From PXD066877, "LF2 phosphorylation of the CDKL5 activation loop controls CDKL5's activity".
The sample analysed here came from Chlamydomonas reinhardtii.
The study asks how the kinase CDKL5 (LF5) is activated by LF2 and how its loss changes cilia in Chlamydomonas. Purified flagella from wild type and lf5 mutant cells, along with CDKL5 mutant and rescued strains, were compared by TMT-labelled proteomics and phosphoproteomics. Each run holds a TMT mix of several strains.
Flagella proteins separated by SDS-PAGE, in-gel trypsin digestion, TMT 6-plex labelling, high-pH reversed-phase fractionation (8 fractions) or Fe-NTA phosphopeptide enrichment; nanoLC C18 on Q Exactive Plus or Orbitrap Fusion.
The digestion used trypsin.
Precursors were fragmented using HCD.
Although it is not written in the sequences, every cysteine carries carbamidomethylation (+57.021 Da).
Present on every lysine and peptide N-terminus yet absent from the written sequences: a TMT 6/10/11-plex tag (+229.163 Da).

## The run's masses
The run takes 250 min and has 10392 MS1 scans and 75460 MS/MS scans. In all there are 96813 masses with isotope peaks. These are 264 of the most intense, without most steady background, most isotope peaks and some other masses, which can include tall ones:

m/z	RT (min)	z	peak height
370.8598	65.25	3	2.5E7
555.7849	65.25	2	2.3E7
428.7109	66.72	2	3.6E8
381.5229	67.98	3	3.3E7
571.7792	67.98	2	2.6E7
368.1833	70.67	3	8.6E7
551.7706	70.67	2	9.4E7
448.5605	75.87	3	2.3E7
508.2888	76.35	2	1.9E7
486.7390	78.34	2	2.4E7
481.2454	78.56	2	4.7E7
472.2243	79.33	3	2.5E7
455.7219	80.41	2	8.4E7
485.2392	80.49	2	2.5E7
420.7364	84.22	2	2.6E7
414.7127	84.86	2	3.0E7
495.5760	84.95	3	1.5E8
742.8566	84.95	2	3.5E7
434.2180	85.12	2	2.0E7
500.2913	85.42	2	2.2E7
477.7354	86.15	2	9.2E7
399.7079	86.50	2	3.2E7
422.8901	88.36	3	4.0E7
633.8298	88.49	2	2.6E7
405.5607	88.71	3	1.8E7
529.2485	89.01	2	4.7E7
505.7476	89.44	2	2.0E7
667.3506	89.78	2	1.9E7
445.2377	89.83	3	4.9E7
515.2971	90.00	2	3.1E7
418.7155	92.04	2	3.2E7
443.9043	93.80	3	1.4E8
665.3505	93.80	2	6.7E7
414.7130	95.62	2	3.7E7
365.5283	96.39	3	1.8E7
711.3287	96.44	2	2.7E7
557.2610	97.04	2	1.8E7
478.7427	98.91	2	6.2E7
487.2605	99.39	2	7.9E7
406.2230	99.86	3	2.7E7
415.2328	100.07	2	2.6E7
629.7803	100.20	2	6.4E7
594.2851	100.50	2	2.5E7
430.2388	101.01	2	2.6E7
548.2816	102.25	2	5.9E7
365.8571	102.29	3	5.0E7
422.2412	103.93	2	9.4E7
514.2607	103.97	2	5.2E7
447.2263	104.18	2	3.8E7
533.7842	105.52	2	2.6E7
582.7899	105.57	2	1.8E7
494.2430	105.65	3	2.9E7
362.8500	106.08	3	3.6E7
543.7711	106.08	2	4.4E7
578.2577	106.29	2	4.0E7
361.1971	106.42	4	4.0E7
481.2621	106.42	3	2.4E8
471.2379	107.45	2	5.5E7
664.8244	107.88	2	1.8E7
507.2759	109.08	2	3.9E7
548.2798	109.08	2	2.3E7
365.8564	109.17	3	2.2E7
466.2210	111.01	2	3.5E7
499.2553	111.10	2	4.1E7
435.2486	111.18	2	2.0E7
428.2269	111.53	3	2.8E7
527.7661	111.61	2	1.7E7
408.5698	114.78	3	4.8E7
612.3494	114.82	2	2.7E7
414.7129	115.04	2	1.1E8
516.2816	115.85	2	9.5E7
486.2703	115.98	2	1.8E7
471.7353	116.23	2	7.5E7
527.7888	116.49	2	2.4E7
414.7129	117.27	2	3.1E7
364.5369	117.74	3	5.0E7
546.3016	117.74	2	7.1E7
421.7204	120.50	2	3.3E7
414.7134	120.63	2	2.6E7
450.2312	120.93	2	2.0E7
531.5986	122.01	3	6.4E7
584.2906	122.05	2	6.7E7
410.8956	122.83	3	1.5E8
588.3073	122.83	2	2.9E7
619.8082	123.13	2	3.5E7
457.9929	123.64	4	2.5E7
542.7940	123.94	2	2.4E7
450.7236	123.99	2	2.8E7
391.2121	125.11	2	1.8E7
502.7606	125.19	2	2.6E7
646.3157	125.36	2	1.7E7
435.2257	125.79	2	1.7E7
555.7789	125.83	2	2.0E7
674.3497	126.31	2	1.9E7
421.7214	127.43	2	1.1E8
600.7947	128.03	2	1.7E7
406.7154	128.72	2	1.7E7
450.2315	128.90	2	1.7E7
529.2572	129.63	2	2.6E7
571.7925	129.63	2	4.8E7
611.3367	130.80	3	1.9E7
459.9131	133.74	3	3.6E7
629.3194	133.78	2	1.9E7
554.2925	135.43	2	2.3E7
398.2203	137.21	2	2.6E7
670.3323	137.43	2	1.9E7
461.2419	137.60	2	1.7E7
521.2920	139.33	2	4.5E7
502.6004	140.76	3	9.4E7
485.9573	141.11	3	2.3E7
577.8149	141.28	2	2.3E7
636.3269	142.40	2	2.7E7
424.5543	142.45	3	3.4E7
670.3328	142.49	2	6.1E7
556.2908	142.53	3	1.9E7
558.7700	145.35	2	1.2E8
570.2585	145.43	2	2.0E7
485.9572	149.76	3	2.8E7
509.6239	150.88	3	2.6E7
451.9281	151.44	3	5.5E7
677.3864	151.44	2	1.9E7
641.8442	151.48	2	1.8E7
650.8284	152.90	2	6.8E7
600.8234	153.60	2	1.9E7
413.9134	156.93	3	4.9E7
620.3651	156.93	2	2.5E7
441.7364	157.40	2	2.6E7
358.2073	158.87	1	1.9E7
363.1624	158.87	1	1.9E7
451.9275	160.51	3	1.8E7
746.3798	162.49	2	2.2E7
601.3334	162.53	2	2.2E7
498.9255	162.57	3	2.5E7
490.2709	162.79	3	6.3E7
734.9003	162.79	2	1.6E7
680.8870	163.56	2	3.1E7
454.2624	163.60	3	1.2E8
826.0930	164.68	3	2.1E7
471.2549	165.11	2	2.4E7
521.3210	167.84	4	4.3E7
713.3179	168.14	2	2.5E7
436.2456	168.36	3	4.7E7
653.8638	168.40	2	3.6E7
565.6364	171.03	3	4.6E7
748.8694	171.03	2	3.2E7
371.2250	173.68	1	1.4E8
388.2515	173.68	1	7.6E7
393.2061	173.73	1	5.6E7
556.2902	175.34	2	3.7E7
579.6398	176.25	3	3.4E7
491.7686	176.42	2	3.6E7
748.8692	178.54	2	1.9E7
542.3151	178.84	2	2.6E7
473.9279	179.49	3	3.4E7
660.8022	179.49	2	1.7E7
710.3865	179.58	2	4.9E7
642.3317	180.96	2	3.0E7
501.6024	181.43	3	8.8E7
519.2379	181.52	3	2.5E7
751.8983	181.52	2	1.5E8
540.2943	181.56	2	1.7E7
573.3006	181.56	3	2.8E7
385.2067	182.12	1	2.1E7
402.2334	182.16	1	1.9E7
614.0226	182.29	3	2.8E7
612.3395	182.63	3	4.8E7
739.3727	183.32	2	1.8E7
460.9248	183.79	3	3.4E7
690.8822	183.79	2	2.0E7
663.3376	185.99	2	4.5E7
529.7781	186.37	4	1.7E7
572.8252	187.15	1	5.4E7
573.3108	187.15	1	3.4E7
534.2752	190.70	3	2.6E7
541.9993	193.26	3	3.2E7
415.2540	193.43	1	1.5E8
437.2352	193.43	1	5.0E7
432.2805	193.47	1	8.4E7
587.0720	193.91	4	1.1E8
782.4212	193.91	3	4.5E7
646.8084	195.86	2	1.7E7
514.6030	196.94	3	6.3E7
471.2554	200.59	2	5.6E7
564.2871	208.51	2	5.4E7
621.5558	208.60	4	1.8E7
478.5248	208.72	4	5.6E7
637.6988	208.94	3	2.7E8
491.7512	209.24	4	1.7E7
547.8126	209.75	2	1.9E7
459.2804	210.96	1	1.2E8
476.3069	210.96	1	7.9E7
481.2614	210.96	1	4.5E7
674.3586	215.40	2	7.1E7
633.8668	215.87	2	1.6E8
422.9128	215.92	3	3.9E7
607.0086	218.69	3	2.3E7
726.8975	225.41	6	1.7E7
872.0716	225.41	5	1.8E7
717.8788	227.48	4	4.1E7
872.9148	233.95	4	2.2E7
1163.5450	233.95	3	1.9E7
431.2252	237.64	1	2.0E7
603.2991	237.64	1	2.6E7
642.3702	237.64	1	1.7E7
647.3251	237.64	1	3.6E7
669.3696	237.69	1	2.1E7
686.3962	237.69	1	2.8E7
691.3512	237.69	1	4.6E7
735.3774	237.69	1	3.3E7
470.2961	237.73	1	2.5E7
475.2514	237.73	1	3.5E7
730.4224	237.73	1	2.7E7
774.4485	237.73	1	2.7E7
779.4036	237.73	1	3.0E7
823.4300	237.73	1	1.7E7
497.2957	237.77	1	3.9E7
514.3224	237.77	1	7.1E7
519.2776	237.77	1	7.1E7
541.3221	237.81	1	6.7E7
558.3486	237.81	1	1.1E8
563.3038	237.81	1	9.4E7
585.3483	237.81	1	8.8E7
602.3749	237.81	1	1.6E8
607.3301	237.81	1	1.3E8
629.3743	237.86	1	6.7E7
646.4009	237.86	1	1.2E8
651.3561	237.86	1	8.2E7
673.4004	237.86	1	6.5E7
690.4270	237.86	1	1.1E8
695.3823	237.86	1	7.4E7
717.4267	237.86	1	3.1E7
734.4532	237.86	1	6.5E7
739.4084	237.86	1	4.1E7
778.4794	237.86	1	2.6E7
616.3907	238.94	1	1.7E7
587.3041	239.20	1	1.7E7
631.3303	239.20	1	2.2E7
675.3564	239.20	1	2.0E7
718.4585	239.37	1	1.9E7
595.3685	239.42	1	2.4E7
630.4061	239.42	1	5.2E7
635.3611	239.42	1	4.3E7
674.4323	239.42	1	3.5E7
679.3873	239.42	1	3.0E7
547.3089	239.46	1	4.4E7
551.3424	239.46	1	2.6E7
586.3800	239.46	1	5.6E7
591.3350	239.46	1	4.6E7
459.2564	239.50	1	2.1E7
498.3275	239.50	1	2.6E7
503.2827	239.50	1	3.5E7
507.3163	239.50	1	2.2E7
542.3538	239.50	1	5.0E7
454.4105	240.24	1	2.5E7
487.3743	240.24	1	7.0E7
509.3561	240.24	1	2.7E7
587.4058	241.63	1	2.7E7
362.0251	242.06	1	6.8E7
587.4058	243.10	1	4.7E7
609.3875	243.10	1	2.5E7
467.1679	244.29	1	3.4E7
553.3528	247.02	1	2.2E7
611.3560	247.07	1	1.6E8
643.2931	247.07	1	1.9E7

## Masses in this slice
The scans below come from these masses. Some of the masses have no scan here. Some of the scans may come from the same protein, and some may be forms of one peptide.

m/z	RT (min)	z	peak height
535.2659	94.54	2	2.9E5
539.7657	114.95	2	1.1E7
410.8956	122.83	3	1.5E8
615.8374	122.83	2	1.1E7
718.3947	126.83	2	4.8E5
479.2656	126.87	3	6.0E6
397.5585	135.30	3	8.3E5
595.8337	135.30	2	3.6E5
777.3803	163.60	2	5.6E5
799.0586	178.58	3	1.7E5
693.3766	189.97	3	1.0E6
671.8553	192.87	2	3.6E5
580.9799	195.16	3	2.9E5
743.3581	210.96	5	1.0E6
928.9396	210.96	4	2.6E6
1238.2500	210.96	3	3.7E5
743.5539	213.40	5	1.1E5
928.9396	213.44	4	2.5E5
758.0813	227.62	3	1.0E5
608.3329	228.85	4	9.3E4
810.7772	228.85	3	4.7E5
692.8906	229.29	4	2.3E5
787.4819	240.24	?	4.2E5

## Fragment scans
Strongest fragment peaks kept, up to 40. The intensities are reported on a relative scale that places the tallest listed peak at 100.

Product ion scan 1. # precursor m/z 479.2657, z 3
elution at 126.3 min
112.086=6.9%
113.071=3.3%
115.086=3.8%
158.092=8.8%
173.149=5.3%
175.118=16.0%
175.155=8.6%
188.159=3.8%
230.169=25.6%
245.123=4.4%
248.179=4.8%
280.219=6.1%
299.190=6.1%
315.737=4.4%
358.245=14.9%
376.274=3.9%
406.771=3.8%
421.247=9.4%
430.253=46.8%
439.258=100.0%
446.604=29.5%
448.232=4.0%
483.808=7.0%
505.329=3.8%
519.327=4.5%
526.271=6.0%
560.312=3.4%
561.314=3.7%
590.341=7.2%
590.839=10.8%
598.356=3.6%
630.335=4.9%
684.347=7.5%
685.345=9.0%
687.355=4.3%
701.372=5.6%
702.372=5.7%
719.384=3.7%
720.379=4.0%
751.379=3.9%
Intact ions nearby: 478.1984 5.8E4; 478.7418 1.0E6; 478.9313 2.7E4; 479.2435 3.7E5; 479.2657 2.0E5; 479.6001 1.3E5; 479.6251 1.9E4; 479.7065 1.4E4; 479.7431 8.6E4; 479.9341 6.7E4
Proposed sequence: KAGPPGAGS[Phospho]R
Est. probability: 0.99
From: WW domain-containing protein (CHLRE_06g278234v5, A0A2K3DP80)
Peak annotations: [(112.09, "immonium R-NH3"), (158.09, "y1-NH3"), (175.12, "y1"), (230.17, "tag ion"), (358.25, "b3^2"), (406.77, "b4^2"), (446.60, "prec-H3PO4^3"), (483.81, "b6^2"), (519.33, "b7^2"), (526.27, "y6-H3PO4"), (751.38, "y9-H3PO4")]

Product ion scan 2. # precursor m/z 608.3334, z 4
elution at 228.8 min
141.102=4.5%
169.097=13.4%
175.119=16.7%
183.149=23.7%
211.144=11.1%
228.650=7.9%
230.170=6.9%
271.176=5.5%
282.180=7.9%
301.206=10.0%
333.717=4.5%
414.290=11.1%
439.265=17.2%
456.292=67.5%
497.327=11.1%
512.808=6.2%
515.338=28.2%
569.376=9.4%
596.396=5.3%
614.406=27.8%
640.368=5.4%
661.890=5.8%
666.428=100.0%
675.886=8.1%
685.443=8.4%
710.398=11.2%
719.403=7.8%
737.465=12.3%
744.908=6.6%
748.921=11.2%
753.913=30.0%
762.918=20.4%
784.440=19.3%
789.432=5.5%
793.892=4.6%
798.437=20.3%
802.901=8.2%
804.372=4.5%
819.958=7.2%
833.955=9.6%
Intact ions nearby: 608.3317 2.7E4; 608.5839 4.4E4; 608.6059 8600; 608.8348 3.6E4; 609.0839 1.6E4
Proposed sequence: ALTVAGGS[Phospho]RPGTASSAAPLPAIR
Est. probability: 0.90
Other candidates: ALTVAGGSRPGT[Phospho]ASSAAPLPAIR 0.10
The peaks do not settle the modification site.
From: WW domain-containing protein (CHLRE_06g278234v5, A0A2K3DP80)
Peak annotations, taking the likeliest candidate: [(141.10, "int(AP-CO)"), (169.10, "int(AP)"), (175.12, "y1"), (183.15, "int(PL-CO)"), (211.14, "int(PL)"), (228.65, "y4^2"), (230.17, "tag ion"), (271.18, "y2-NH3"), (282.18, "int(APL)"), (301.21, "b1"), (333.72, "y6^2"), (414.29, "b2"), (439.27, "y4-NH3"), (456.29, "y4"), (497.33, "b3-H2O"), (512.81, "b9-H3PO4^2"), (515.34, "b3"), (569.38, "y5"), (596.40, "b4-H2O"), (614.41, "b4"), (640.37, "b12-H3PO4^2"), (666.43, "y6"), (675.89, "b13-H3PO4^2"), (685.44, "b5"), (719.40, "b14-H3PO4^2"), (737.47, "y7"), (762.92, "b15-H3PO4^2"), (798.44, "b16-H3PO4^2"), (802.90, "b15-H2O^2"), (833.96, "b17-H3PO4^2")]

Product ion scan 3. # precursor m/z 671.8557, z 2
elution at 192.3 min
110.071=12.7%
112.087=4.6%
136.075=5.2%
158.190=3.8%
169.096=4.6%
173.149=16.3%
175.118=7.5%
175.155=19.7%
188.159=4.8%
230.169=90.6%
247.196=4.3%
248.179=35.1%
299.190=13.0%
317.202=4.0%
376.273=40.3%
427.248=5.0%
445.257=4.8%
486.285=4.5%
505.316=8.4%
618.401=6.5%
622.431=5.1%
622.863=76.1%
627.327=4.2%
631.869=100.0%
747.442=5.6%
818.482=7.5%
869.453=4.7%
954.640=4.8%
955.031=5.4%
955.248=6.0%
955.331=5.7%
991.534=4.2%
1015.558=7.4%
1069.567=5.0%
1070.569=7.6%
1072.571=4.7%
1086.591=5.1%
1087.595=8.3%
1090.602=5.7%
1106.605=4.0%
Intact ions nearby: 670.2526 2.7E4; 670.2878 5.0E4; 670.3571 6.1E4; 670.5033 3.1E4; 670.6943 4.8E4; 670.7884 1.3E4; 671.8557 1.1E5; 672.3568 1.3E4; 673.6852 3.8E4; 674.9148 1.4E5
Proposed sequence: S[Phospho]QAELEK
Est. probability: 0.99
From: WW domain-containing protein (CHLRE_06g278234v5, A0A2K3DP80)
Peak annotations: [(230.17, "tag ion"), (376.27, "y1"), (427.25, "b2-H3PO4"), (505.32, "y2"), (618.40, "y3"), (622.86, "prec-H3PO4^2"), (627.33, "b4-H3PO4"), (747.44, "y4"), (818.48, "y5"), (869.45, "b6-H3PO4")]

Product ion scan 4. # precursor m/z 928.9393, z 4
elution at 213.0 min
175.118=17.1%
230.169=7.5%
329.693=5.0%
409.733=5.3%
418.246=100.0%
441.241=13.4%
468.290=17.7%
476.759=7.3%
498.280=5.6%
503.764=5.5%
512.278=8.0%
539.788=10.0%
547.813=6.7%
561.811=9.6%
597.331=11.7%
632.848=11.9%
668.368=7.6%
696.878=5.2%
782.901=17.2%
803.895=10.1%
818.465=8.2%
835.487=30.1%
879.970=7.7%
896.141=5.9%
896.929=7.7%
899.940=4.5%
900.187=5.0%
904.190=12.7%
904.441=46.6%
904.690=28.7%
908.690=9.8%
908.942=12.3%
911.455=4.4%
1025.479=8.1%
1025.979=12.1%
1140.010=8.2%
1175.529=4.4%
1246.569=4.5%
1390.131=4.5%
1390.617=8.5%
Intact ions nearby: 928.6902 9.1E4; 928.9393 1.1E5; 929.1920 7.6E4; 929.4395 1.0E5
Proposed sequence: QGSRPGS[Phospho]AAVAAAGGDAGEGEGEAAAEGADPNRPPVR as its M+1 isotope
Est. probability: 0.80
Other candidates: QGS[Phospho]RPGSAAVAAAGGDAGEGEGEAAAEGADPNRPPVR as its M+1 isotope 0.05
The peaks do not settle the modification site.
From: WW domain-containing protein (CHLRE_06g278234v5, A0A2K3DP80)
Peak annotations, taking the likeliest candidate: [(175.12, "y1"), (230.17, "tag ion"), (329.69, "b4^2"), (409.73, "y7-NH3^2"), (418.25, "y7^2"), (441.24, "b7-H3PO4^2"), (468.29, "y4"), (476.76, "b8-H3PO4^2"), (512.28, "b9-H3PO4^2"), (539.79, "y10^2"), (561.81, "b10-H3PO4^2"), (597.33, "b11-H3PO4^2"), (632.85, "b12-H3PO4^2"), (668.37, "b13-H3PO4^2"), (696.88, "b14-H3PO4^2"), (782.90, "b16-H3PO4^2"), (803.90, "y16^2"), (818.47, "y7-NH3"), (835.49, "y7"), (896.93, "y18^2"), (904.19, "prec-H3PO4^4"), (904.44, "prec-H3PO4^4+i"), (904.69, "prec-H3PO4^4+2i"), (911.46, "b19-H3PO4^2"), (1025.48, "y21^2"), (1025.98, "y21^2+i"), (1140.01, "y24^2"), (1175.53, "y25^2"), (1246.57, "y27^2"), (1390.13, "b30-H3PO4^2")]

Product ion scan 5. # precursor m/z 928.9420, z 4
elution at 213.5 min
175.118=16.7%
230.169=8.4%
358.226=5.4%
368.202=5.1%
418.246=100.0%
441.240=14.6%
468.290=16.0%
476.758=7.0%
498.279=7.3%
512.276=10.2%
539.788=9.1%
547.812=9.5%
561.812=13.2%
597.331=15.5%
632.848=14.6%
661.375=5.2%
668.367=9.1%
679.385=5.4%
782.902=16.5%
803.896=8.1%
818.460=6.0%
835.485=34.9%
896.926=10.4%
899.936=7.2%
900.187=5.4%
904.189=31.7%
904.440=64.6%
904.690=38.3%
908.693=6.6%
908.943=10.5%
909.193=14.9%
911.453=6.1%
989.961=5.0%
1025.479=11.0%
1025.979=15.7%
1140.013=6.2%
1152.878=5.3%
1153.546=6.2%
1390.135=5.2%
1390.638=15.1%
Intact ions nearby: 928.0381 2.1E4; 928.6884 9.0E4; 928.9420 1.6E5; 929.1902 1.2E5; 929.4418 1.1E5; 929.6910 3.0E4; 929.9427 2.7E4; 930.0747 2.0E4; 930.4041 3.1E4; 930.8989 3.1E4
Proposed sequence: QGSRPGS[Phospho]AAVAAAGGDAGEGEGEAAAEGADPNRPPVR as its M+1 isotope
Est. probability: 0.50
Other candidates: QGS[Phospho]RPGSAAVAAAGGDAGEGEGEAAAEGADPNRPPVR as its M+1 isotope 0.40
The peaks do not settle the modification site.
From: WW domain-containing protein (CHLRE_06g278234v5, A0A2K3DP80)
Peak annotations, taking the likeliest candidate: [(175.12, "y1"), (230.17, "tag ion"), (358.23, "b1"), (368.20, "int(PNR)"), (418.25, "y7^2"), (441.24, "b7-H3PO4^2"), (468.29, "y4"), (476.76, "b8-H3PO4^2"), (512.28, "b9-H3PO4^2"), (539.79, "y10^2"), (561.81, "b10-H3PO4^2"), (597.33, "b11-H3PO4^2"), (632.85, "b12-H3PO4^2"), (661.38, "int(PNRPPV)"), (668.37, "b13-H3PO4^2"), (782.90, "b16-H3PO4^2"), (803.90, "y16^2"), (818.46, "y7-NH3"), (835.49, "y7"), (896.93, "y18^2"), (904.19, "prec-H3PO4^4"), (904.44, "prec-H3PO4^4+i"), (904.69, "prec-H3PO4^4+2i"), (911.45, "b19-H3PO4^2"), (989.96, "y20^2"), (1025.48, "y21^2"), (1025.98, "y21^2+i"), (1140.01, "y24^2"), (1390.14, "b30-H3PO4^2"), (1390.64, "b30-H3PO4^2+i")]

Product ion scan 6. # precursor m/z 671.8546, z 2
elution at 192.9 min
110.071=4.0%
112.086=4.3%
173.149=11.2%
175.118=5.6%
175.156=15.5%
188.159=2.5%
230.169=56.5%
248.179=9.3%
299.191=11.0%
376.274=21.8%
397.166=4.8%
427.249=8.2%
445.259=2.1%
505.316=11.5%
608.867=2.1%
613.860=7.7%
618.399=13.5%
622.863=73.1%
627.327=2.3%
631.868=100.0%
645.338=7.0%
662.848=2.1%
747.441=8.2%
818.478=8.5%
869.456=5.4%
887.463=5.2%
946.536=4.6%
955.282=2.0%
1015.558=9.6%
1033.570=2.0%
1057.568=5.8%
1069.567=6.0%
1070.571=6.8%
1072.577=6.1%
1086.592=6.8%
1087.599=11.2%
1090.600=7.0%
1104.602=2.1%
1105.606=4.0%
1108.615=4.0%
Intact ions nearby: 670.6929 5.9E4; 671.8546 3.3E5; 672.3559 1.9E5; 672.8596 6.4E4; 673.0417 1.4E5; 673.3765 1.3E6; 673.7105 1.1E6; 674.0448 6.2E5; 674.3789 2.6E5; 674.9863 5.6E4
The same precursor as scan 3. The peaks in common include that scan's y1, y2, y3, y4 and y5.
Proposed sequence: S[Phospho]QAELEK
Est. probability: 0.99
From: WW domain-containing protein (CHLRE_06g278234v5, A0A2K3DP80)
Peak annotations: [(230.17, "tag ion"), (376.27, "y1"), (397.17, "b1"), (427.25, "b2-H3PO4"), (505.32, "y2"), (618.40, "y3"), (622.86, "prec-H3PO4^2"), (627.33, "b4-H3PO4"), (662.85, "prec-H2O^2"), (747.44, "y4"), (818.48, "y5"), (869.46, "b6-H3PO4"), (946.54, "y6")]

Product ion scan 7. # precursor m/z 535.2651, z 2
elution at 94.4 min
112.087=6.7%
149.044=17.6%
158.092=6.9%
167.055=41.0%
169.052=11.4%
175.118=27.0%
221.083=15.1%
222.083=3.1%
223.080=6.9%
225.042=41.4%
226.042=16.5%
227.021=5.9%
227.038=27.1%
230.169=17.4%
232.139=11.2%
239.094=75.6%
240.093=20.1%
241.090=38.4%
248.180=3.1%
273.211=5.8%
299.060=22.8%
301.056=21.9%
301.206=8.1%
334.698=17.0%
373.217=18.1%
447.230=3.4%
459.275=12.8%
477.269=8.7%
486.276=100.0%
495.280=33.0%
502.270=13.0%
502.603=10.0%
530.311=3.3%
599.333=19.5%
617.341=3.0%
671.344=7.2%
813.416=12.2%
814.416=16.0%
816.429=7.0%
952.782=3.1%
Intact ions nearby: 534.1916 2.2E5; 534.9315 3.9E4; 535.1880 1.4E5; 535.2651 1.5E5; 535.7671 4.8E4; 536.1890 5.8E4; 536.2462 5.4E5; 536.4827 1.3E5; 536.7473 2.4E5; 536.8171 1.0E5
Proposed sequence: ASAAS[Phospho]PTR
Est. probability: 0.95
From: Uncharacterized protein (CHLRE_10g466150v5, A0A2K3DCA3)
Peak annotations: [(112.09, "immonium R-NH3"), (158.09, "y1-NH3"), (175.12, "y1"), (230.17, "tag ion"), (273.21, "a1"), (301.21, "b1"), (373.22, "y3"), (459.28, "b3"), (486.28, "prec-H3PO4^2"), (530.31, "b4"), (599.33, "b5-H3PO4"), (671.34, "y7-H3PO4")]

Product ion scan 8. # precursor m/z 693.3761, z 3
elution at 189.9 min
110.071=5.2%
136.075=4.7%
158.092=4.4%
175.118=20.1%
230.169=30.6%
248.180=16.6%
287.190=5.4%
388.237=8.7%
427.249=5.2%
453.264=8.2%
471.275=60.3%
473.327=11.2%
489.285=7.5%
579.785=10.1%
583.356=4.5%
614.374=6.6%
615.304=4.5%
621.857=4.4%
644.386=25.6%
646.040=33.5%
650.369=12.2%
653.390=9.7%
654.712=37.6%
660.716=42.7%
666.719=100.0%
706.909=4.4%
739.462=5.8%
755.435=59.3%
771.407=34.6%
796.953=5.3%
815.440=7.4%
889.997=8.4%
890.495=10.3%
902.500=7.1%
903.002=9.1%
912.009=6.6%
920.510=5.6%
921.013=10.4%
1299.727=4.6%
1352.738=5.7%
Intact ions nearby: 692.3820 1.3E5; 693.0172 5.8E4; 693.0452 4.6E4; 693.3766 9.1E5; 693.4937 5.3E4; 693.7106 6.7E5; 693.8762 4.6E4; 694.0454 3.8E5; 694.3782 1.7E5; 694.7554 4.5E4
Proposed sequence: GTT[Phospho]PLGGGKPGAAAASAR
Est. probability: 0.90
From: Uncharacterized protein (CHLRE_08g381483v5, A0A2K3DI23)
Peak annotations: [(158.09, "y1-NH3"), (175.12, "y1"), (230.17, "tag ion"), (287.19, "b1"), (388.24, "b2"), (471.28, "b3-H3PO4"), (621.86, "y12^2"), (650.37, "y13^2"), (660.72, "prec-H3PO4^3"), (706.91, "y14^2"), (739.46, "int(PLGGGK)"), (755.44, "y15^2"), (771.41, "y9"), (796.95, "y16-H3PO4^2"), (1299.73, "y13")]

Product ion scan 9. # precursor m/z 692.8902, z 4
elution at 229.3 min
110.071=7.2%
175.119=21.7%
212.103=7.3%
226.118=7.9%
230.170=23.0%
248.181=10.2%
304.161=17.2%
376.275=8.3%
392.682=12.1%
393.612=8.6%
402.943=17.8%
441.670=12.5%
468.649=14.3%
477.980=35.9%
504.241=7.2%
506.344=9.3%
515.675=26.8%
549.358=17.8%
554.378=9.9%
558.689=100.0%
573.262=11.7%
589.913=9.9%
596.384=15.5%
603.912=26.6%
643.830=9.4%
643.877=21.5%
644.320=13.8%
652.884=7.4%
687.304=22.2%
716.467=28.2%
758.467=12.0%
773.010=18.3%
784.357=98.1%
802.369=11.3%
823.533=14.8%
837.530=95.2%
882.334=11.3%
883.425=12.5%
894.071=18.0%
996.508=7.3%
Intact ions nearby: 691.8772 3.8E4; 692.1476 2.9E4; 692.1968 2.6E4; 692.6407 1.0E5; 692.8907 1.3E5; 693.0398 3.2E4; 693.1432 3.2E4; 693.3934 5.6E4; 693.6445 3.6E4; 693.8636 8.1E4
Proposed sequence: KYKVPQLEIVPNS[Phospho]AEER as its M+1 isotope
Est. probability: 0.99
From: Alpha-S1-casein (CSN1S1, P02662, Bos taurus), a common contaminant
Peak annotations: [(175.12, "y1"), (212.10, "int(PN)"), (226.12, "int(PQ)"), (230.17, "tag ion"), (304.16, "y2"), (392.68, "y7-H3PO4^2"), (402.94, "b4^3"), (441.67, "y7^2"), (477.98, "b6^3"), (504.24, "y4"), (515.68, "b7^3"), (554.38, "b3^2"), (558.69, "b8^3"), (573.26, "y5-H3PO4"), (596.38, "b9^3"), (603.91, "b4^2"), (687.30, "y6-H3PO4"), (716.47, "b6^2"), (773.01, "b7^2"), (784.36, "y7-H3PO4"), (837.53, "b8^2"), (882.33, "y7"), (883.43, "y8-H3PO4"), (894.07, "b9^2"), (996.51, "y9-H3PO4")]

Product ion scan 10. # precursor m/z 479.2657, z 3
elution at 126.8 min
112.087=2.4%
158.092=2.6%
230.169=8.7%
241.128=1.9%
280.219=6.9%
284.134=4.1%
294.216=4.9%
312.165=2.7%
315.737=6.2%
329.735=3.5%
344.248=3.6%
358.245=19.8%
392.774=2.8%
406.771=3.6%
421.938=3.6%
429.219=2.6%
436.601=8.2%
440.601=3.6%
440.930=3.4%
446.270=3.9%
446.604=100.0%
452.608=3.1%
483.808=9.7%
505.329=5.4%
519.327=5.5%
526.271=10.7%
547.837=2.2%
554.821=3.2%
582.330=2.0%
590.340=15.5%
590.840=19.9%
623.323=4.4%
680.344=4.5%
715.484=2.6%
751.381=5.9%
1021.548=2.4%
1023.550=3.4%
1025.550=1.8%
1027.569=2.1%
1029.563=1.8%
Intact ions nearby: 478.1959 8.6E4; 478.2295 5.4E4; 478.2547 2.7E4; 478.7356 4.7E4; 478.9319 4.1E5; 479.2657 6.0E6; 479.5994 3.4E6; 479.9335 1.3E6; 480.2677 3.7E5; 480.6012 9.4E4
Same precursor as scan 1. Recurring here: scan 1's b3^2, b4^2, b6^2 and b7^2.
Proposed sequence: KAGPPGAGS[Phospho]R
Est. probability: 0.99
From: WW domain-containing protein (CHLRE_06g278234v5, A0A2K3DP80)
Peak annotations: [(112.09, "immonium R-NH3"), (158.09, "y1-NH3"), (230.17, "tag ion"), (294.22, "b1^2"), (312.17, "y7-H3PO4^2"), (329.74, "b2^2"), (358.25, "b3^2"), (406.77, "b4^2"), (429.22, "y5-H3PO4"), (446.60, "prec-H3PO4^3"), (483.81, "b6^2"), (519.33, "b7^2"), (526.27, "y6-H3PO4"), (547.84, "b8^2"), (623.32, "y7-H3PO4"), (680.34, "y8-H3PO4"), (715.48, "b3"), (751.38, "y9-H3PO4")]

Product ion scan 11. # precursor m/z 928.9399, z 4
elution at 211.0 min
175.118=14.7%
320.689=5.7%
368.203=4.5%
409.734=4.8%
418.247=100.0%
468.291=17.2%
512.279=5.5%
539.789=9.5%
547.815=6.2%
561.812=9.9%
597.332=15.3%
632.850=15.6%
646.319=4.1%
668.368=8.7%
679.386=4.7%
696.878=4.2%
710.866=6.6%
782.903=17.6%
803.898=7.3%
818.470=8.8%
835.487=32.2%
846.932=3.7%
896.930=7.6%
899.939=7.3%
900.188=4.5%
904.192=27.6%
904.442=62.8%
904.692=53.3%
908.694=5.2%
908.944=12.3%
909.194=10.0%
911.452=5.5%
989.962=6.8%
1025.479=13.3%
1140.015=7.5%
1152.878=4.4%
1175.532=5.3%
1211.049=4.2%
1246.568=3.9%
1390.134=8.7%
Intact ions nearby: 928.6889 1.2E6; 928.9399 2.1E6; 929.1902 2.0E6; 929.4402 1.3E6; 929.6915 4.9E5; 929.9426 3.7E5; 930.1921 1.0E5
Proposed sequence: QGS[Phospho]RPGSAAVAAAGGDAGEGEGEAAAEGADPNRPPVR as its M+1 isotope
Est. probability: 0.75
Other candidates: QGSRPGS[Phospho]AAVAAAGGDAGEGEGEAAAEGADPNRPPVR as its M+1 isotope 0.10
The peaks do not settle the modification site.
From: WW domain-containing protein (CHLRE_06g278234v5, A0A2K3DP80)
Peak annotations, taking the likeliest candidate: [(175.12, "y1"), (320.69, "b4-H3PO4^2"), (368.20, "int(PNR)"), (409.73, "y7-NH3^2"), (418.25, "y7^2"), (468.29, "y4"), (512.28, "b9-H3PO4^2"), (539.79, "y10^2"), (561.81, "b10-H3PO4^2"), (597.33, "b11-H3PO4^2"), (632.85, "b12-H3PO4^2"), (646.32, "b11^2"), (668.37, "b13-H3PO4^2"), (696.88, "b14-H3PO4^2"), (710.87, "y14^2"), (782.90, "b16-H3PO4^2"), (803.90, "y16^2"), (835.49, "y7"), (846.93, "b18-H3PO4^2"), (896.93, "y18^2"), (904.19, "prec-H3PO4^4"), (904.44, "prec-H3PO4^4+i"), (904.69, "prec-H3PO4^4+2i"), (911.45, "b19-H3PO4^2"), (989.96, "y20^2"), (1025.48, "y21^2"), (1140.02, "y24^2"), (1175.53, "y25^2"), (1211.05, "y26^2"), (1246.57, "y27^2"), (1390.13, "b30-H3PO4^2")]

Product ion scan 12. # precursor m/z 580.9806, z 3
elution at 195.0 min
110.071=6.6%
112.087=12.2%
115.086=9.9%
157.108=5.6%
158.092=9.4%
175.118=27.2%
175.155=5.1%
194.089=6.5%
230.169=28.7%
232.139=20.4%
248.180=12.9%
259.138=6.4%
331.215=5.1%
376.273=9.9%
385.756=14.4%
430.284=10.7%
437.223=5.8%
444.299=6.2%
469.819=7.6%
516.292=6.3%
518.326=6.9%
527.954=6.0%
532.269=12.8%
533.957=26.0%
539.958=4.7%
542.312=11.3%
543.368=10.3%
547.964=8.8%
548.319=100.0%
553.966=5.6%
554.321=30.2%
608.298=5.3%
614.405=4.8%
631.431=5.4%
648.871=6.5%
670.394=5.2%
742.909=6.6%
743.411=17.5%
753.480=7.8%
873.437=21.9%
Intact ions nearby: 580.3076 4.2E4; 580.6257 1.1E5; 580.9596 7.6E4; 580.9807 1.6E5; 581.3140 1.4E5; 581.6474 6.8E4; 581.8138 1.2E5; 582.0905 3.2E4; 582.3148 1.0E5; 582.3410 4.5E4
Proposed sequence: unassigned

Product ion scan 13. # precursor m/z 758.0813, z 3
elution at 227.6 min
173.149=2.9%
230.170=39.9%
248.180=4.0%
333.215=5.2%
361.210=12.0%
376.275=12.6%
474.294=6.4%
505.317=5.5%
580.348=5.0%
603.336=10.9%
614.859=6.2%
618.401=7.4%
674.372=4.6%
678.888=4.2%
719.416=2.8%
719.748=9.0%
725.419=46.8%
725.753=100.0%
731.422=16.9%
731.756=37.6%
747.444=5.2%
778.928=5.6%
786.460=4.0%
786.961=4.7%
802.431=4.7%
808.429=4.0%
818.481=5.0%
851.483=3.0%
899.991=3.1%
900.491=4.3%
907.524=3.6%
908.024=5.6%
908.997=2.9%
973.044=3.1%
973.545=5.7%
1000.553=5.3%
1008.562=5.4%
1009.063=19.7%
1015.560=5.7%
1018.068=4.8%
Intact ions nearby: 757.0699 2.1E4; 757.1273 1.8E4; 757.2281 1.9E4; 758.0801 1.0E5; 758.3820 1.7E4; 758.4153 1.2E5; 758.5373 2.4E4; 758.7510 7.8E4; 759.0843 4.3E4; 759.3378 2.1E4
Relative to scan 3, the neutral mass is about 929.53 Da heavier. Recurring here: that scan's y1, y2, y3, y4 and y5.
Proposed sequence: MLEAQKS[Phospho]QAELEK
Est. probability: 0.99
From: WW domain-containing protein (CHLRE_06g278234v5, A0A2K3DP80)
Peak annotations: [(230.17, "tag ion"), (333.22, "a1"), (361.21, "b1"), (376.28, "y1"), (474.29, "b2"), (505.32, "y2"), (580.35, "b6^2"), (603.34, "b3"), (614.86, "b7-H3PO4^2"), (618.40, "y3"), (674.37, "b4"), (678.89, "b8-H3PO4^2"), (725.42, "prec-H3PO4^3"), (725.75, "prec-H3PO4^3+i"), (747.44, "y4"), (778.93, "b10-H3PO4^2"), (786.46, "y10-H3PO4^2"), (786.96, "y10-H3PO4^2+i"), (802.43, "b5"), (818.48, "y5"), (899.99, "b12-H3PO4^2"), (900.49, "b12-H3PO4^2+i"), (907.52, "y12-H3PO4^2"), (908.02, "y12-H3PO4^2+i"), (1015.56, "y7-H3PO4")]

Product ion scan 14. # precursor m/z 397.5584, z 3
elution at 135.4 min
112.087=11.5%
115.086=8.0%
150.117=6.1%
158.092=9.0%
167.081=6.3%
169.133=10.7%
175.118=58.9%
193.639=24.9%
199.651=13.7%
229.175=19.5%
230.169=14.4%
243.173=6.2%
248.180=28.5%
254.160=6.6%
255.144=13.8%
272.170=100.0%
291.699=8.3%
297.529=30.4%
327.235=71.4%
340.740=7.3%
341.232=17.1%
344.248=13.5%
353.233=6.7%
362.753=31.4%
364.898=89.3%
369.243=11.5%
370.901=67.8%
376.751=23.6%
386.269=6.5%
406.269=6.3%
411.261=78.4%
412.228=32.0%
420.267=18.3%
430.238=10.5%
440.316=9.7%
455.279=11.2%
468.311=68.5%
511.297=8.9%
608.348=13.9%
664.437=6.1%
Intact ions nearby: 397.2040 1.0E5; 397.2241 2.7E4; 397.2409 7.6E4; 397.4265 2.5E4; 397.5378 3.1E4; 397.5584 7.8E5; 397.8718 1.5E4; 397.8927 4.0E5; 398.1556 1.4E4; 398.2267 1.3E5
Proposed sequence: RVPVAS[Phospho]PR
Est. probability: 0.99
From: Uncharacterized protein (CHLRE_08g381483v5, A0A2K3DI23)
Peak annotations: [(112.09, "immonium R-NH3"), (158.09, "y1-NH3"), (175.12, "y1"), (193.64, "b1^2"), (230.17, "tag ion"), (243.17, "b2^2"), (254.16, "y2-H2O"), (255.14, "y2-NH3"), (272.17, "y2"), (291.70, "b3^2"), (341.23, "b4^2"), (364.90, "prec-H3PO4^3"), (376.75, "b5^2"), (386.27, "b1"), (411.26, "b6-H3PO4^2"), (412.23, "y4-H3PO4"), (468.31, "b2-NH3"), (511.30, "y5-H3PO4"), (608.35, "y6-H3PO4"), (664.44, "b4-NH3")]

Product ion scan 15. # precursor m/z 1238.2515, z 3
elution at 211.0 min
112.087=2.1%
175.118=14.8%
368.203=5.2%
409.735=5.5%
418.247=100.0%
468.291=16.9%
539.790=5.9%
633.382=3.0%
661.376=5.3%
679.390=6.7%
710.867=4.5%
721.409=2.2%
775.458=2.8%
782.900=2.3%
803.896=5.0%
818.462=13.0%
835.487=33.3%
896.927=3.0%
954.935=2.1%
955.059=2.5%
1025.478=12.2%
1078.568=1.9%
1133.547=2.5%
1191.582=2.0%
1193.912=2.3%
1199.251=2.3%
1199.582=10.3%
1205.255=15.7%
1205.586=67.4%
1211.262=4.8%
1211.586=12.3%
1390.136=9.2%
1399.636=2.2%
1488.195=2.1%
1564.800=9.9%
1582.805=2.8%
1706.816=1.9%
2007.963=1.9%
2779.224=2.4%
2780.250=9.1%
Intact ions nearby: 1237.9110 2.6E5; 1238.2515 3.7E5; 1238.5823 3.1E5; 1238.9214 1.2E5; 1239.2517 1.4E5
Proposed sequence: QGSRPGS[Phospho]AAVAAAGGDAGEGEGEAAAEGADPNRPPVR as its M+1 isotope
Est. probability: 0.30
Other candidates: QGS[Phospho]RPGSAAVAAAGGDAGEGEGEAAAEGADPNRPPVR as its M+1 isotope 0.30; something else 0.40
The peaks do not settle the modification site.
From: WW domain-containing protein (CHLRE_06g278234v5, A0A2K3DP80), if the peptide is right
Peak annotations, taking the likeliest candidate: [(112.09, "immonium R-NH3"), (175.12, "y1"), (368.20, "int(PNR)"), (409.74, "y7-NH3^2"), (418.25, "y7^2"), (468.29, "y4"), (539.79, "y10^2"), (661.38, "int(PNRPPV)"), (710.87, "y14^2"), (721.41, "y6-NH3"), (782.90, "b16-H3PO4^2"), (803.90, "y16^2"), (818.46, "y7-NH3"), (835.49, "y7"), (896.93, "y18^2"), (1025.48, "y21^2"), (1078.57, "y10"), (1205.26, "prec-H3PO4^3"), (1205.59, "prec-H3PO4^3+i"), (1390.14, "b30-H3PO4^2"), (1564.80, "b16-H3PO4"), (2007.96, "b21-H3PO4")]

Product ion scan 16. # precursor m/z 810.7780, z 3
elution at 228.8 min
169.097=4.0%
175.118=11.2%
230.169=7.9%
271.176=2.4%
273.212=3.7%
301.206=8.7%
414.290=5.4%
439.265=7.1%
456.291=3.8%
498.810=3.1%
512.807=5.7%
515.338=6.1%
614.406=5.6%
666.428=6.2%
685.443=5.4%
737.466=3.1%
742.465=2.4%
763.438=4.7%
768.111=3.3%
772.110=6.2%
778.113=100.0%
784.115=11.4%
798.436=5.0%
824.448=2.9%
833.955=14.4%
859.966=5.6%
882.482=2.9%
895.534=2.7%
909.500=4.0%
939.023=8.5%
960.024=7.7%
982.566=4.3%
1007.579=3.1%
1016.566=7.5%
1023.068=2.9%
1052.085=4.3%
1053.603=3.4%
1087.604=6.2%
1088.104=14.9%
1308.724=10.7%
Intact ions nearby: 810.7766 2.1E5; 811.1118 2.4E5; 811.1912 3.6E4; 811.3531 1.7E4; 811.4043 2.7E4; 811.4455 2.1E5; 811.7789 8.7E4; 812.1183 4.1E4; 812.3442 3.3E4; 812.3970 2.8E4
The same neutral mass as scan 2, in a different charge state and at about the same time. Shared peaks include scan 2's b2, b3, b4, b5, y1, y4, y6 and y7.
Proposed sequence: ALTVAGGS[Phospho]RPGTASSAAPLPAIR
Est. probability: 0.99
From: WW domain-containing protein (CHLRE_06g278234v5, A0A2K3DP80)
Peak annotations: [(169.10, "int(AP)"), (175.12, "y1"), (230.17, "tag ion"), (271.18, "y2-NH3"), (273.21, "a1"), (301.21, "b1"), (414.29, "b2"), (439.27, "y4-NH3"), (456.29, "y4"), (512.81, "b9-H3PO4^2"), (515.34, "b3"), (614.41, "b4"), (666.43, "y6"), (685.44, "b5"), (737.47, "y7"), (742.47, "b6"), (778.11, "prec-H3PO4^3"), (798.44, "b16-H3PO4^2"), (824.45, "y18-H3PO4^2"), (833.96, "b17-H3PO4^2"), (859.97, "y19-H3PO4^2"), (882.48, "b18-H3PO4^2"), (895.53, "y9"), (909.50, "y20-H3PO4^2"), (939.02, "b19-H3PO4^2"), (960.02, "y21-H3PO4^2"), (982.57, "y10"), (1016.57, "y22-H3PO4^2"), (1023.07, "b21-H3PO4^2"), (1053.60, "y11"), (1308.72, "y14")]

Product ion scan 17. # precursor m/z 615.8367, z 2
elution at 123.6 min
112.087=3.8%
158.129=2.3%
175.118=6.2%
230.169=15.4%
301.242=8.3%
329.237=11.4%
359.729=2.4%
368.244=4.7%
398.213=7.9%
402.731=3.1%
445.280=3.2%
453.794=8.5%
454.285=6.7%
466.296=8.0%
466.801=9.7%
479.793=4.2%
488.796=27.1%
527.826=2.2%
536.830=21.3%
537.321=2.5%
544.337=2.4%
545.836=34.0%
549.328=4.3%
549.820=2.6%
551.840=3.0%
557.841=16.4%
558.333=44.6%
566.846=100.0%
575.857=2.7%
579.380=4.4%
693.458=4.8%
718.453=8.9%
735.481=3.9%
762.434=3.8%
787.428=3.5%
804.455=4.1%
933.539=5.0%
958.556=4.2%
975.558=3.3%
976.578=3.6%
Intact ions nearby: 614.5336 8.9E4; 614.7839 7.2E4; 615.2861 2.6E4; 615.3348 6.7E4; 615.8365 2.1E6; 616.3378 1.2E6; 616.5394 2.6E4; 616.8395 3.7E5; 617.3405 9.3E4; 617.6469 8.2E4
Proposed sequence: VHLRPGS[Phospho]R
Est. probability: 0.99
From: WW domain-containing protein (CHLRE_06g278234v5, A0A2K3DP80)
Peak annotations: [(112.09, "immonium R-NH3"), (175.12, "y1"), (230.17, "tag ion"), (301.24, "a1"), (329.24, "b1"), (359.73, "b4-NH3^2"), (368.24, "b4^2"), (398.21, "y4-H3PO4"), (402.73, "y7-H3PO4^2"), (445.28, "b6^2"), (466.30, "b2"), (479.79, "b7-H3PO4^2"), (566.85, "prec-H3PO4^2"), (579.38, "b3"), (718.45, "b4-NH3"), (735.48, "b4"), (804.46, "y7-H3PO4")]

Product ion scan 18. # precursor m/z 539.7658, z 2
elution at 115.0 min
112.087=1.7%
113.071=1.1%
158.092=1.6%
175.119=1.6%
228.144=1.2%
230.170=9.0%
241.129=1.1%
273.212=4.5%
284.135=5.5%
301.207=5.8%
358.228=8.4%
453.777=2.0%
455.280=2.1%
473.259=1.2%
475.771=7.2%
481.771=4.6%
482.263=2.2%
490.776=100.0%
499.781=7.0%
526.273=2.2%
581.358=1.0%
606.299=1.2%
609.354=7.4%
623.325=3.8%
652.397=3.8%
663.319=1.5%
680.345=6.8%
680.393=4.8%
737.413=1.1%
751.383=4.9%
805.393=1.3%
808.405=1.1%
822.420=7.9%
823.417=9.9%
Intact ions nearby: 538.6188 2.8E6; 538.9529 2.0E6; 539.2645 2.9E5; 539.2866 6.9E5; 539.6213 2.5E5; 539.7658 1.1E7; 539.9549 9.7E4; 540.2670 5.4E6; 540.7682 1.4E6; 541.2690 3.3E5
Proposed sequence: AGPPGAGS[Phospho]R
Est. probability: 0.95
From: WW domain-containing protein (CHLRE_06g278234v5, A0A2K3DP80)
Peak annotations: [(112.09, "immonium R-NH3"), (158.09, "y1-NH3"), (175.12, "y1"), (230.17, "tag ion"), (273.21, "a1"), (301.21, "b1"), (358.23, "b2"), (455.28, "b3"), (490.78, "prec-H3PO4^2"), (526.27, "y6-H3PO4"), (581.36, "a5"), (609.35, "b5"), (623.33, "y7-H3PO4"), (652.40, "a6"), (680.35, "y8-H3PO4"), (680.39, "b6"), (737.41, "b7")]

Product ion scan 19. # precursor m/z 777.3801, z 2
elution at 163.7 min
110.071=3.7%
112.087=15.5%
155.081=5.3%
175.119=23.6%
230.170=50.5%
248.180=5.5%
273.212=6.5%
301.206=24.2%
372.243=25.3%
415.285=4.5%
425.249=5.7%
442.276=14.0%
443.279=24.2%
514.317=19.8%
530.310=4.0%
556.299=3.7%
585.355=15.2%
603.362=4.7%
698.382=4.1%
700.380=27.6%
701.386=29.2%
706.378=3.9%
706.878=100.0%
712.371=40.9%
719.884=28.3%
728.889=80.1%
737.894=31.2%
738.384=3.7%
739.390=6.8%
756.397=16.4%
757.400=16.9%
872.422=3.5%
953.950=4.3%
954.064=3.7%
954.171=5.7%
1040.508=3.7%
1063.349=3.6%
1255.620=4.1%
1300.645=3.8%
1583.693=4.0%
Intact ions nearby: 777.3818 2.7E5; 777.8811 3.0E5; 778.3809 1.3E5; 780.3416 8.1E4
Proposed sequence: AAAAAAAADIT[Phospho]DGR
Est. probability: 0.70
Other candidates: LNGADLS[Phospho]EQAAR 0.05; something else 0.25
More than one peptide fits the precursor and some of the fragments.
From: Guanylate cyclase domain-containing protein (CHLRE_07g356500v5, A0A2K3DLN4), if the peptide is right
Peak annotations, taking the likeliest candidate: [(112.09, "immonium R-NH3"), (175.12, "y1"), (230.17, "tag ion"), (273.21, "a1"), (301.21, "b1"), (372.24, "b2"), (415.29, "a3"), (443.28, "b3"), (514.32, "b4"), (585.36, "b5")]

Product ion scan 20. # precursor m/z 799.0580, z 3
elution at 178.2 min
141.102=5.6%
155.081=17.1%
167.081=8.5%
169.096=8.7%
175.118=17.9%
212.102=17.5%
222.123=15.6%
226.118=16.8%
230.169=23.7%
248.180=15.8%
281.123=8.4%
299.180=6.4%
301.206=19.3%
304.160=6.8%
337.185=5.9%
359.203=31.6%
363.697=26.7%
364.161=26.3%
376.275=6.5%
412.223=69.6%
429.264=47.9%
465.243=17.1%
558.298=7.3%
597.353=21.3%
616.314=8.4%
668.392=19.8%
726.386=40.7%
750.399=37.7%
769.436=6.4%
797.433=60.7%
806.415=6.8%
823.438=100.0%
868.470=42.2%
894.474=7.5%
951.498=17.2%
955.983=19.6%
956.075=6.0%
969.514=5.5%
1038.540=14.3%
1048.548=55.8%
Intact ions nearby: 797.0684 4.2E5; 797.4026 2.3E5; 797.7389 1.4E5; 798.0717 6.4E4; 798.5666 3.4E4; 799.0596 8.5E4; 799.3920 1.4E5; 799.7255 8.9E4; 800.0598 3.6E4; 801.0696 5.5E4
Proposed sequence: AQPAAEATS[Phospho]PNPGAPPAAQPSR
Est. probability: 0.98
From: EF-hand domain-containing protein (CHLRE_16g650750v5, A0A2K3CSU1)
Peak annotations: [(141.10, "int(PA-CO)"), (155.08, "int(PG)"), (169.10, "int(PA)"), (175.12, "y1"), (212.10, "int(PN)"), (226.12, "int(QP)"), (230.17, "tag ion"), (301.21, "b1"), (337.19, "int(APPA)"), (359.20, "y3"), (363.70, "y7^2"), (412.22, "y8^2"), (429.26, "b2"), (465.24, "int(PPAAQ)"), (558.30, "y5"), (597.35, "b4"), (668.39, "b5"), (726.39, "y7"), (769.44, "a6"), (797.43, "b6"), (806.42, "y8-NH3"), (823.44, "y8"), (868.47, "b7"), (894.47, "y9"), (951.50, "y10"), (969.51, "b8"), (1038.54, "b9-H3PO4"), (1048.55, "y11")]

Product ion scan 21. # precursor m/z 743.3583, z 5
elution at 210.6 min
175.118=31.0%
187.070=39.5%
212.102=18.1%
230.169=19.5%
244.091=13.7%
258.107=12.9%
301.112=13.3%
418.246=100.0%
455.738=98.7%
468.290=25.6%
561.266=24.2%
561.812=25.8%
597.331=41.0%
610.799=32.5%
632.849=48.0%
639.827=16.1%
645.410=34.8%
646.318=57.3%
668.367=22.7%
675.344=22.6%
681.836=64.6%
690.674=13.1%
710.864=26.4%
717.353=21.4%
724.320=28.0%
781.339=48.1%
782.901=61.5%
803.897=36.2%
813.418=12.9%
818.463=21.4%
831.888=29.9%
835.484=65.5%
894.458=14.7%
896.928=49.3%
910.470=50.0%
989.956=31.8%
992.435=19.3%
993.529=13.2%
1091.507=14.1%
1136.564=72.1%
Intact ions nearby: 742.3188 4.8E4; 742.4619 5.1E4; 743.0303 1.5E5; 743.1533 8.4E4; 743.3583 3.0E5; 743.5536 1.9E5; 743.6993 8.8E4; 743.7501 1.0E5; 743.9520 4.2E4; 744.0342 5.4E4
Proposed sequence: QGS[Phospho]RPGSAAVAAAGGDAGEGEGEAAAEGADPNRPPVR as its M+1 isotope
Est. probability: 0.60
Other candidates: QGSRPGS[Phospho]AAVAAAGGDAGEGEGEAAAEGADPNRPPVR as its M+1 isotope 0.30
The peaks do not settle the modification site.
From: WW domain-containing protein (CHLRE_06g278234v5, A0A2K3DP80)
Peak annotations, taking the likeliest candidate: [(175.12, "y1"), (187.07, "int(DA)"), (212.10, "int(PN)"), (230.17, "tag ion"), (244.09, "int(GDA)"), (258.11, "int(AGE)"), (301.11, "int(AGGD)"), (418.25, "y7^2"), (468.29, "y4"), (561.27, "b9^2"), (561.81, "b10-H3PO4^2"), (597.33, "b11-H3PO4^2"), (610.80, "b10^2"), (632.85, "b12-H3PO4^2"), (639.83, "y12^2"), (646.32, "b11^2"), (668.37, "b13-H3PO4^2"), (675.34, "y13^2"), (681.84, "b12^2"), (710.86, "y14^2"), (717.35, "b13^2"), (782.90, "b16-H3PO4^2"), (803.90, "y16^2"), (818.46, "y7-NH3"), (831.89, "b16^2"), (835.48, "y7"), (896.93, "y18^2"), (989.96, "y20^2")]

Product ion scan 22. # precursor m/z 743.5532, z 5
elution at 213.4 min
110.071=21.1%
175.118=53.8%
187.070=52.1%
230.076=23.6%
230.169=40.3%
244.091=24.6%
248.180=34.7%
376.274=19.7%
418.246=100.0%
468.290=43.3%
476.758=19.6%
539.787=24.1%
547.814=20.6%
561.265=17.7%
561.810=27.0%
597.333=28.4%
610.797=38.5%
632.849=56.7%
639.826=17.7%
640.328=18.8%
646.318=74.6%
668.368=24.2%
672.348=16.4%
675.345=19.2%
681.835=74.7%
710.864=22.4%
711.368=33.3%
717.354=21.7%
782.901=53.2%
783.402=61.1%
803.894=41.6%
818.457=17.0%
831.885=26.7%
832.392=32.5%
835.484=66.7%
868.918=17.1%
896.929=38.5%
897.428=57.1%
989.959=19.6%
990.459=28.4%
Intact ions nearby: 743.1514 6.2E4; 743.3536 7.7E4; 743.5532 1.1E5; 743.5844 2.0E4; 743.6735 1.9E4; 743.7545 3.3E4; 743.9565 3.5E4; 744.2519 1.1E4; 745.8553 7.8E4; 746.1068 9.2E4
Proposed sequence: QGS[Phospho]RPGSAAVAAAGGDAGEGEGEAAAEGADPNRPPVR as its M+2 isotope
Est. probability: 0.60
Other candidates: QGSRPGS[Phospho]AAVAAAGGDAGEGEGEAAAEGADPNRPPVR as its M+2 isotope 0.30
The peaks do not settle the modification site.
From: WW domain-containing protein (CHLRE_06g278234v5, A0A2K3DP80)
Peak annotations, taking the likeliest candidate: [(175.12, "y1"), (187.07, "int(DA)"), (230.08, "int(GGD)"), (230.17, "tag ion"), (244.09, "int(GDA)"), (418.25, "y7^2"), (468.29, "y4"), (476.76, "b8-H3PO4^2"), (539.79, "y10^2"), (561.27, "b9^2"), (561.81, "b10-H3PO4^2"), (597.33, "b11-H3PO4^2"), (610.80, "b10^2"), (632.85, "b12-H3PO4^2"), (639.83, "y12^2"), (640.33, "y12^2+i"), (646.32, "b11^2"), (668.37, "b13-H3PO4^2"), (675.35, "y13^2"), (681.84, "b12^2"), (710.86, "y14^2"), (711.37, "y14^2+i"), (717.35, "b13^2"), (782.90, "b16-H3PO4^2"), (783.40, "b16-H3PO4^2+i"), (803.89, "y16^2"), (818.46, "y7-NH3"), (831.89, "b16^2"), (832.39, "b16^2+i"), (835.48, "y7"), (896.93, "y18^2"), (897.43, "y18^2+i"), (989.96, "y20^2"), (990.46, "y20^2+i")]

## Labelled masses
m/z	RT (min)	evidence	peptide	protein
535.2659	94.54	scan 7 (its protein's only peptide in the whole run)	ASAAS[Phospho]PTR	Uncharacterized protein (A0A2K3DCA3) (rests on one peptide)
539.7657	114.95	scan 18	AGPPGAGS[Phospho]R	WW domain-containing protein (A0A2K3DP80)
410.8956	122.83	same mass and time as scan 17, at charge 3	VHLRPGS[Phospho]R	WW domain-containing protein (A0A2K3DP80)
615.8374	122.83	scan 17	VHLRPGS[Phospho]R	WW domain-containing protein (A0A2K3DP80)
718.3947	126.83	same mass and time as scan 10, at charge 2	KAGPPGAGS[Phospho]R	WW domain-containing protein (A0A2K3DP80)
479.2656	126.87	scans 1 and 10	KAGPPGAGS[Phospho]R	WW domain-containing protein (A0A2K3DP80)
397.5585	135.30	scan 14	RVPVAS[Phospho]PR	Uncharacterized protein (A0A2K3DI23)
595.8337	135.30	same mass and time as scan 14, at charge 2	RVPVAS[Phospho]PR	Uncharacterized protein (A0A2K3DI23)
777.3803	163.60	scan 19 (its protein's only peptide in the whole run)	AAAAAAAADIT[Phospho]DGR (uncertain)	Guanylate cyclase domain-containing protein (A0A2K3DLN4), if the peptide is right (rests on one peptide)
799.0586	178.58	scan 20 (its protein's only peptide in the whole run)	AQPAAEATS[Phospho]PNPGAPPAAQPSR	EF-hand domain-containing protein (A0A2K3CSU1) (rests on one peptide)
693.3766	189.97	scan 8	GTT[Phospho]PLGGGKPGAAAASAR	Uncharacterized protein (A0A2K3DI23)
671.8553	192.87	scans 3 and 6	S[Phospho]QAELEK	WW domain-containing protein (A0A2K3DP80)
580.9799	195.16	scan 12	unlabelled	-
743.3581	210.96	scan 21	QGS[Phospho]RPGSAAVAAAGGDAGEGEGEAAAEGADPNRPPVR as its M+1 isotope (site uncertain)	WW domain-containing protein (A0A2K3DP80)
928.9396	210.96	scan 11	QGS[Phospho]RPGSAAVAAAGGDAGEGEGEAAAEGADPNRPPVR as its M+1 isotope (site uncertain)	WW domain-containing protein (A0A2K3DP80)
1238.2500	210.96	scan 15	QGSRPGS[Phospho]AAVAAAGGDAGEGEGEAAAEGADPNRPPVR as its M+1 isotope (only a guess)	WW domain-containing protein (A0A2K3DP80), if the peptide is right
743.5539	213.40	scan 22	QGS[Phospho]RPGSAAVAAAGGDAGEGEGEAAAEGADPNRPPVR as its M+2 isotope (site uncertain)	WW domain-containing protein (A0A2K3DP80)
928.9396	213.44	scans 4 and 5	QGSRPGS[Phospho]AAVAAAGGDAGEGEGEAAAEGADPNRPPVR as its M+1 isotope (site uncertain)	WW domain-containing protein (A0A2K3DP80)
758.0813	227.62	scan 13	MLEAQKS[Phospho]QAELEK	WW domain-containing protein (A0A2K3DP80)
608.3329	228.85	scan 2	ALTVAGGS[Phospho]RPGTASSAAPLPAIR (site uncertain)	WW domain-containing protein (A0A2K3DP80)
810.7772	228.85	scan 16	ALTVAGGS[Phospho]RPGTASSAAPLPAIR	WW domain-containing protein (A0A2K3DP80)
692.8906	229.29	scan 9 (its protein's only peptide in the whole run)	KYKVPQLEIVPNS[Phospho]AEER as its M+1 isotope	CSN1S1 of Bos taurus, a contaminant (rests on one peptide)
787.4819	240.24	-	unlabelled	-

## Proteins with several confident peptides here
- Scans 1, 2, 3, 4, 5, 6, 10, 11, 13, 16, 17, 18, 21 and 22: 7 peptides of WW domain-containing protein (CHLRE_06g278234v5, A0A2K3DP80). These scans cover residues 422-431, 540-584, 631-653 and 821-833 of its 1079 residues. Scan 15 may belong here too.
- Scans 8 and 14: 2 peptides of Uncharacterized protein (CHLRE_08g381483v5, A0A2K3DI23). These scans cover residues 316-323 and 378-395 of its 395 residues.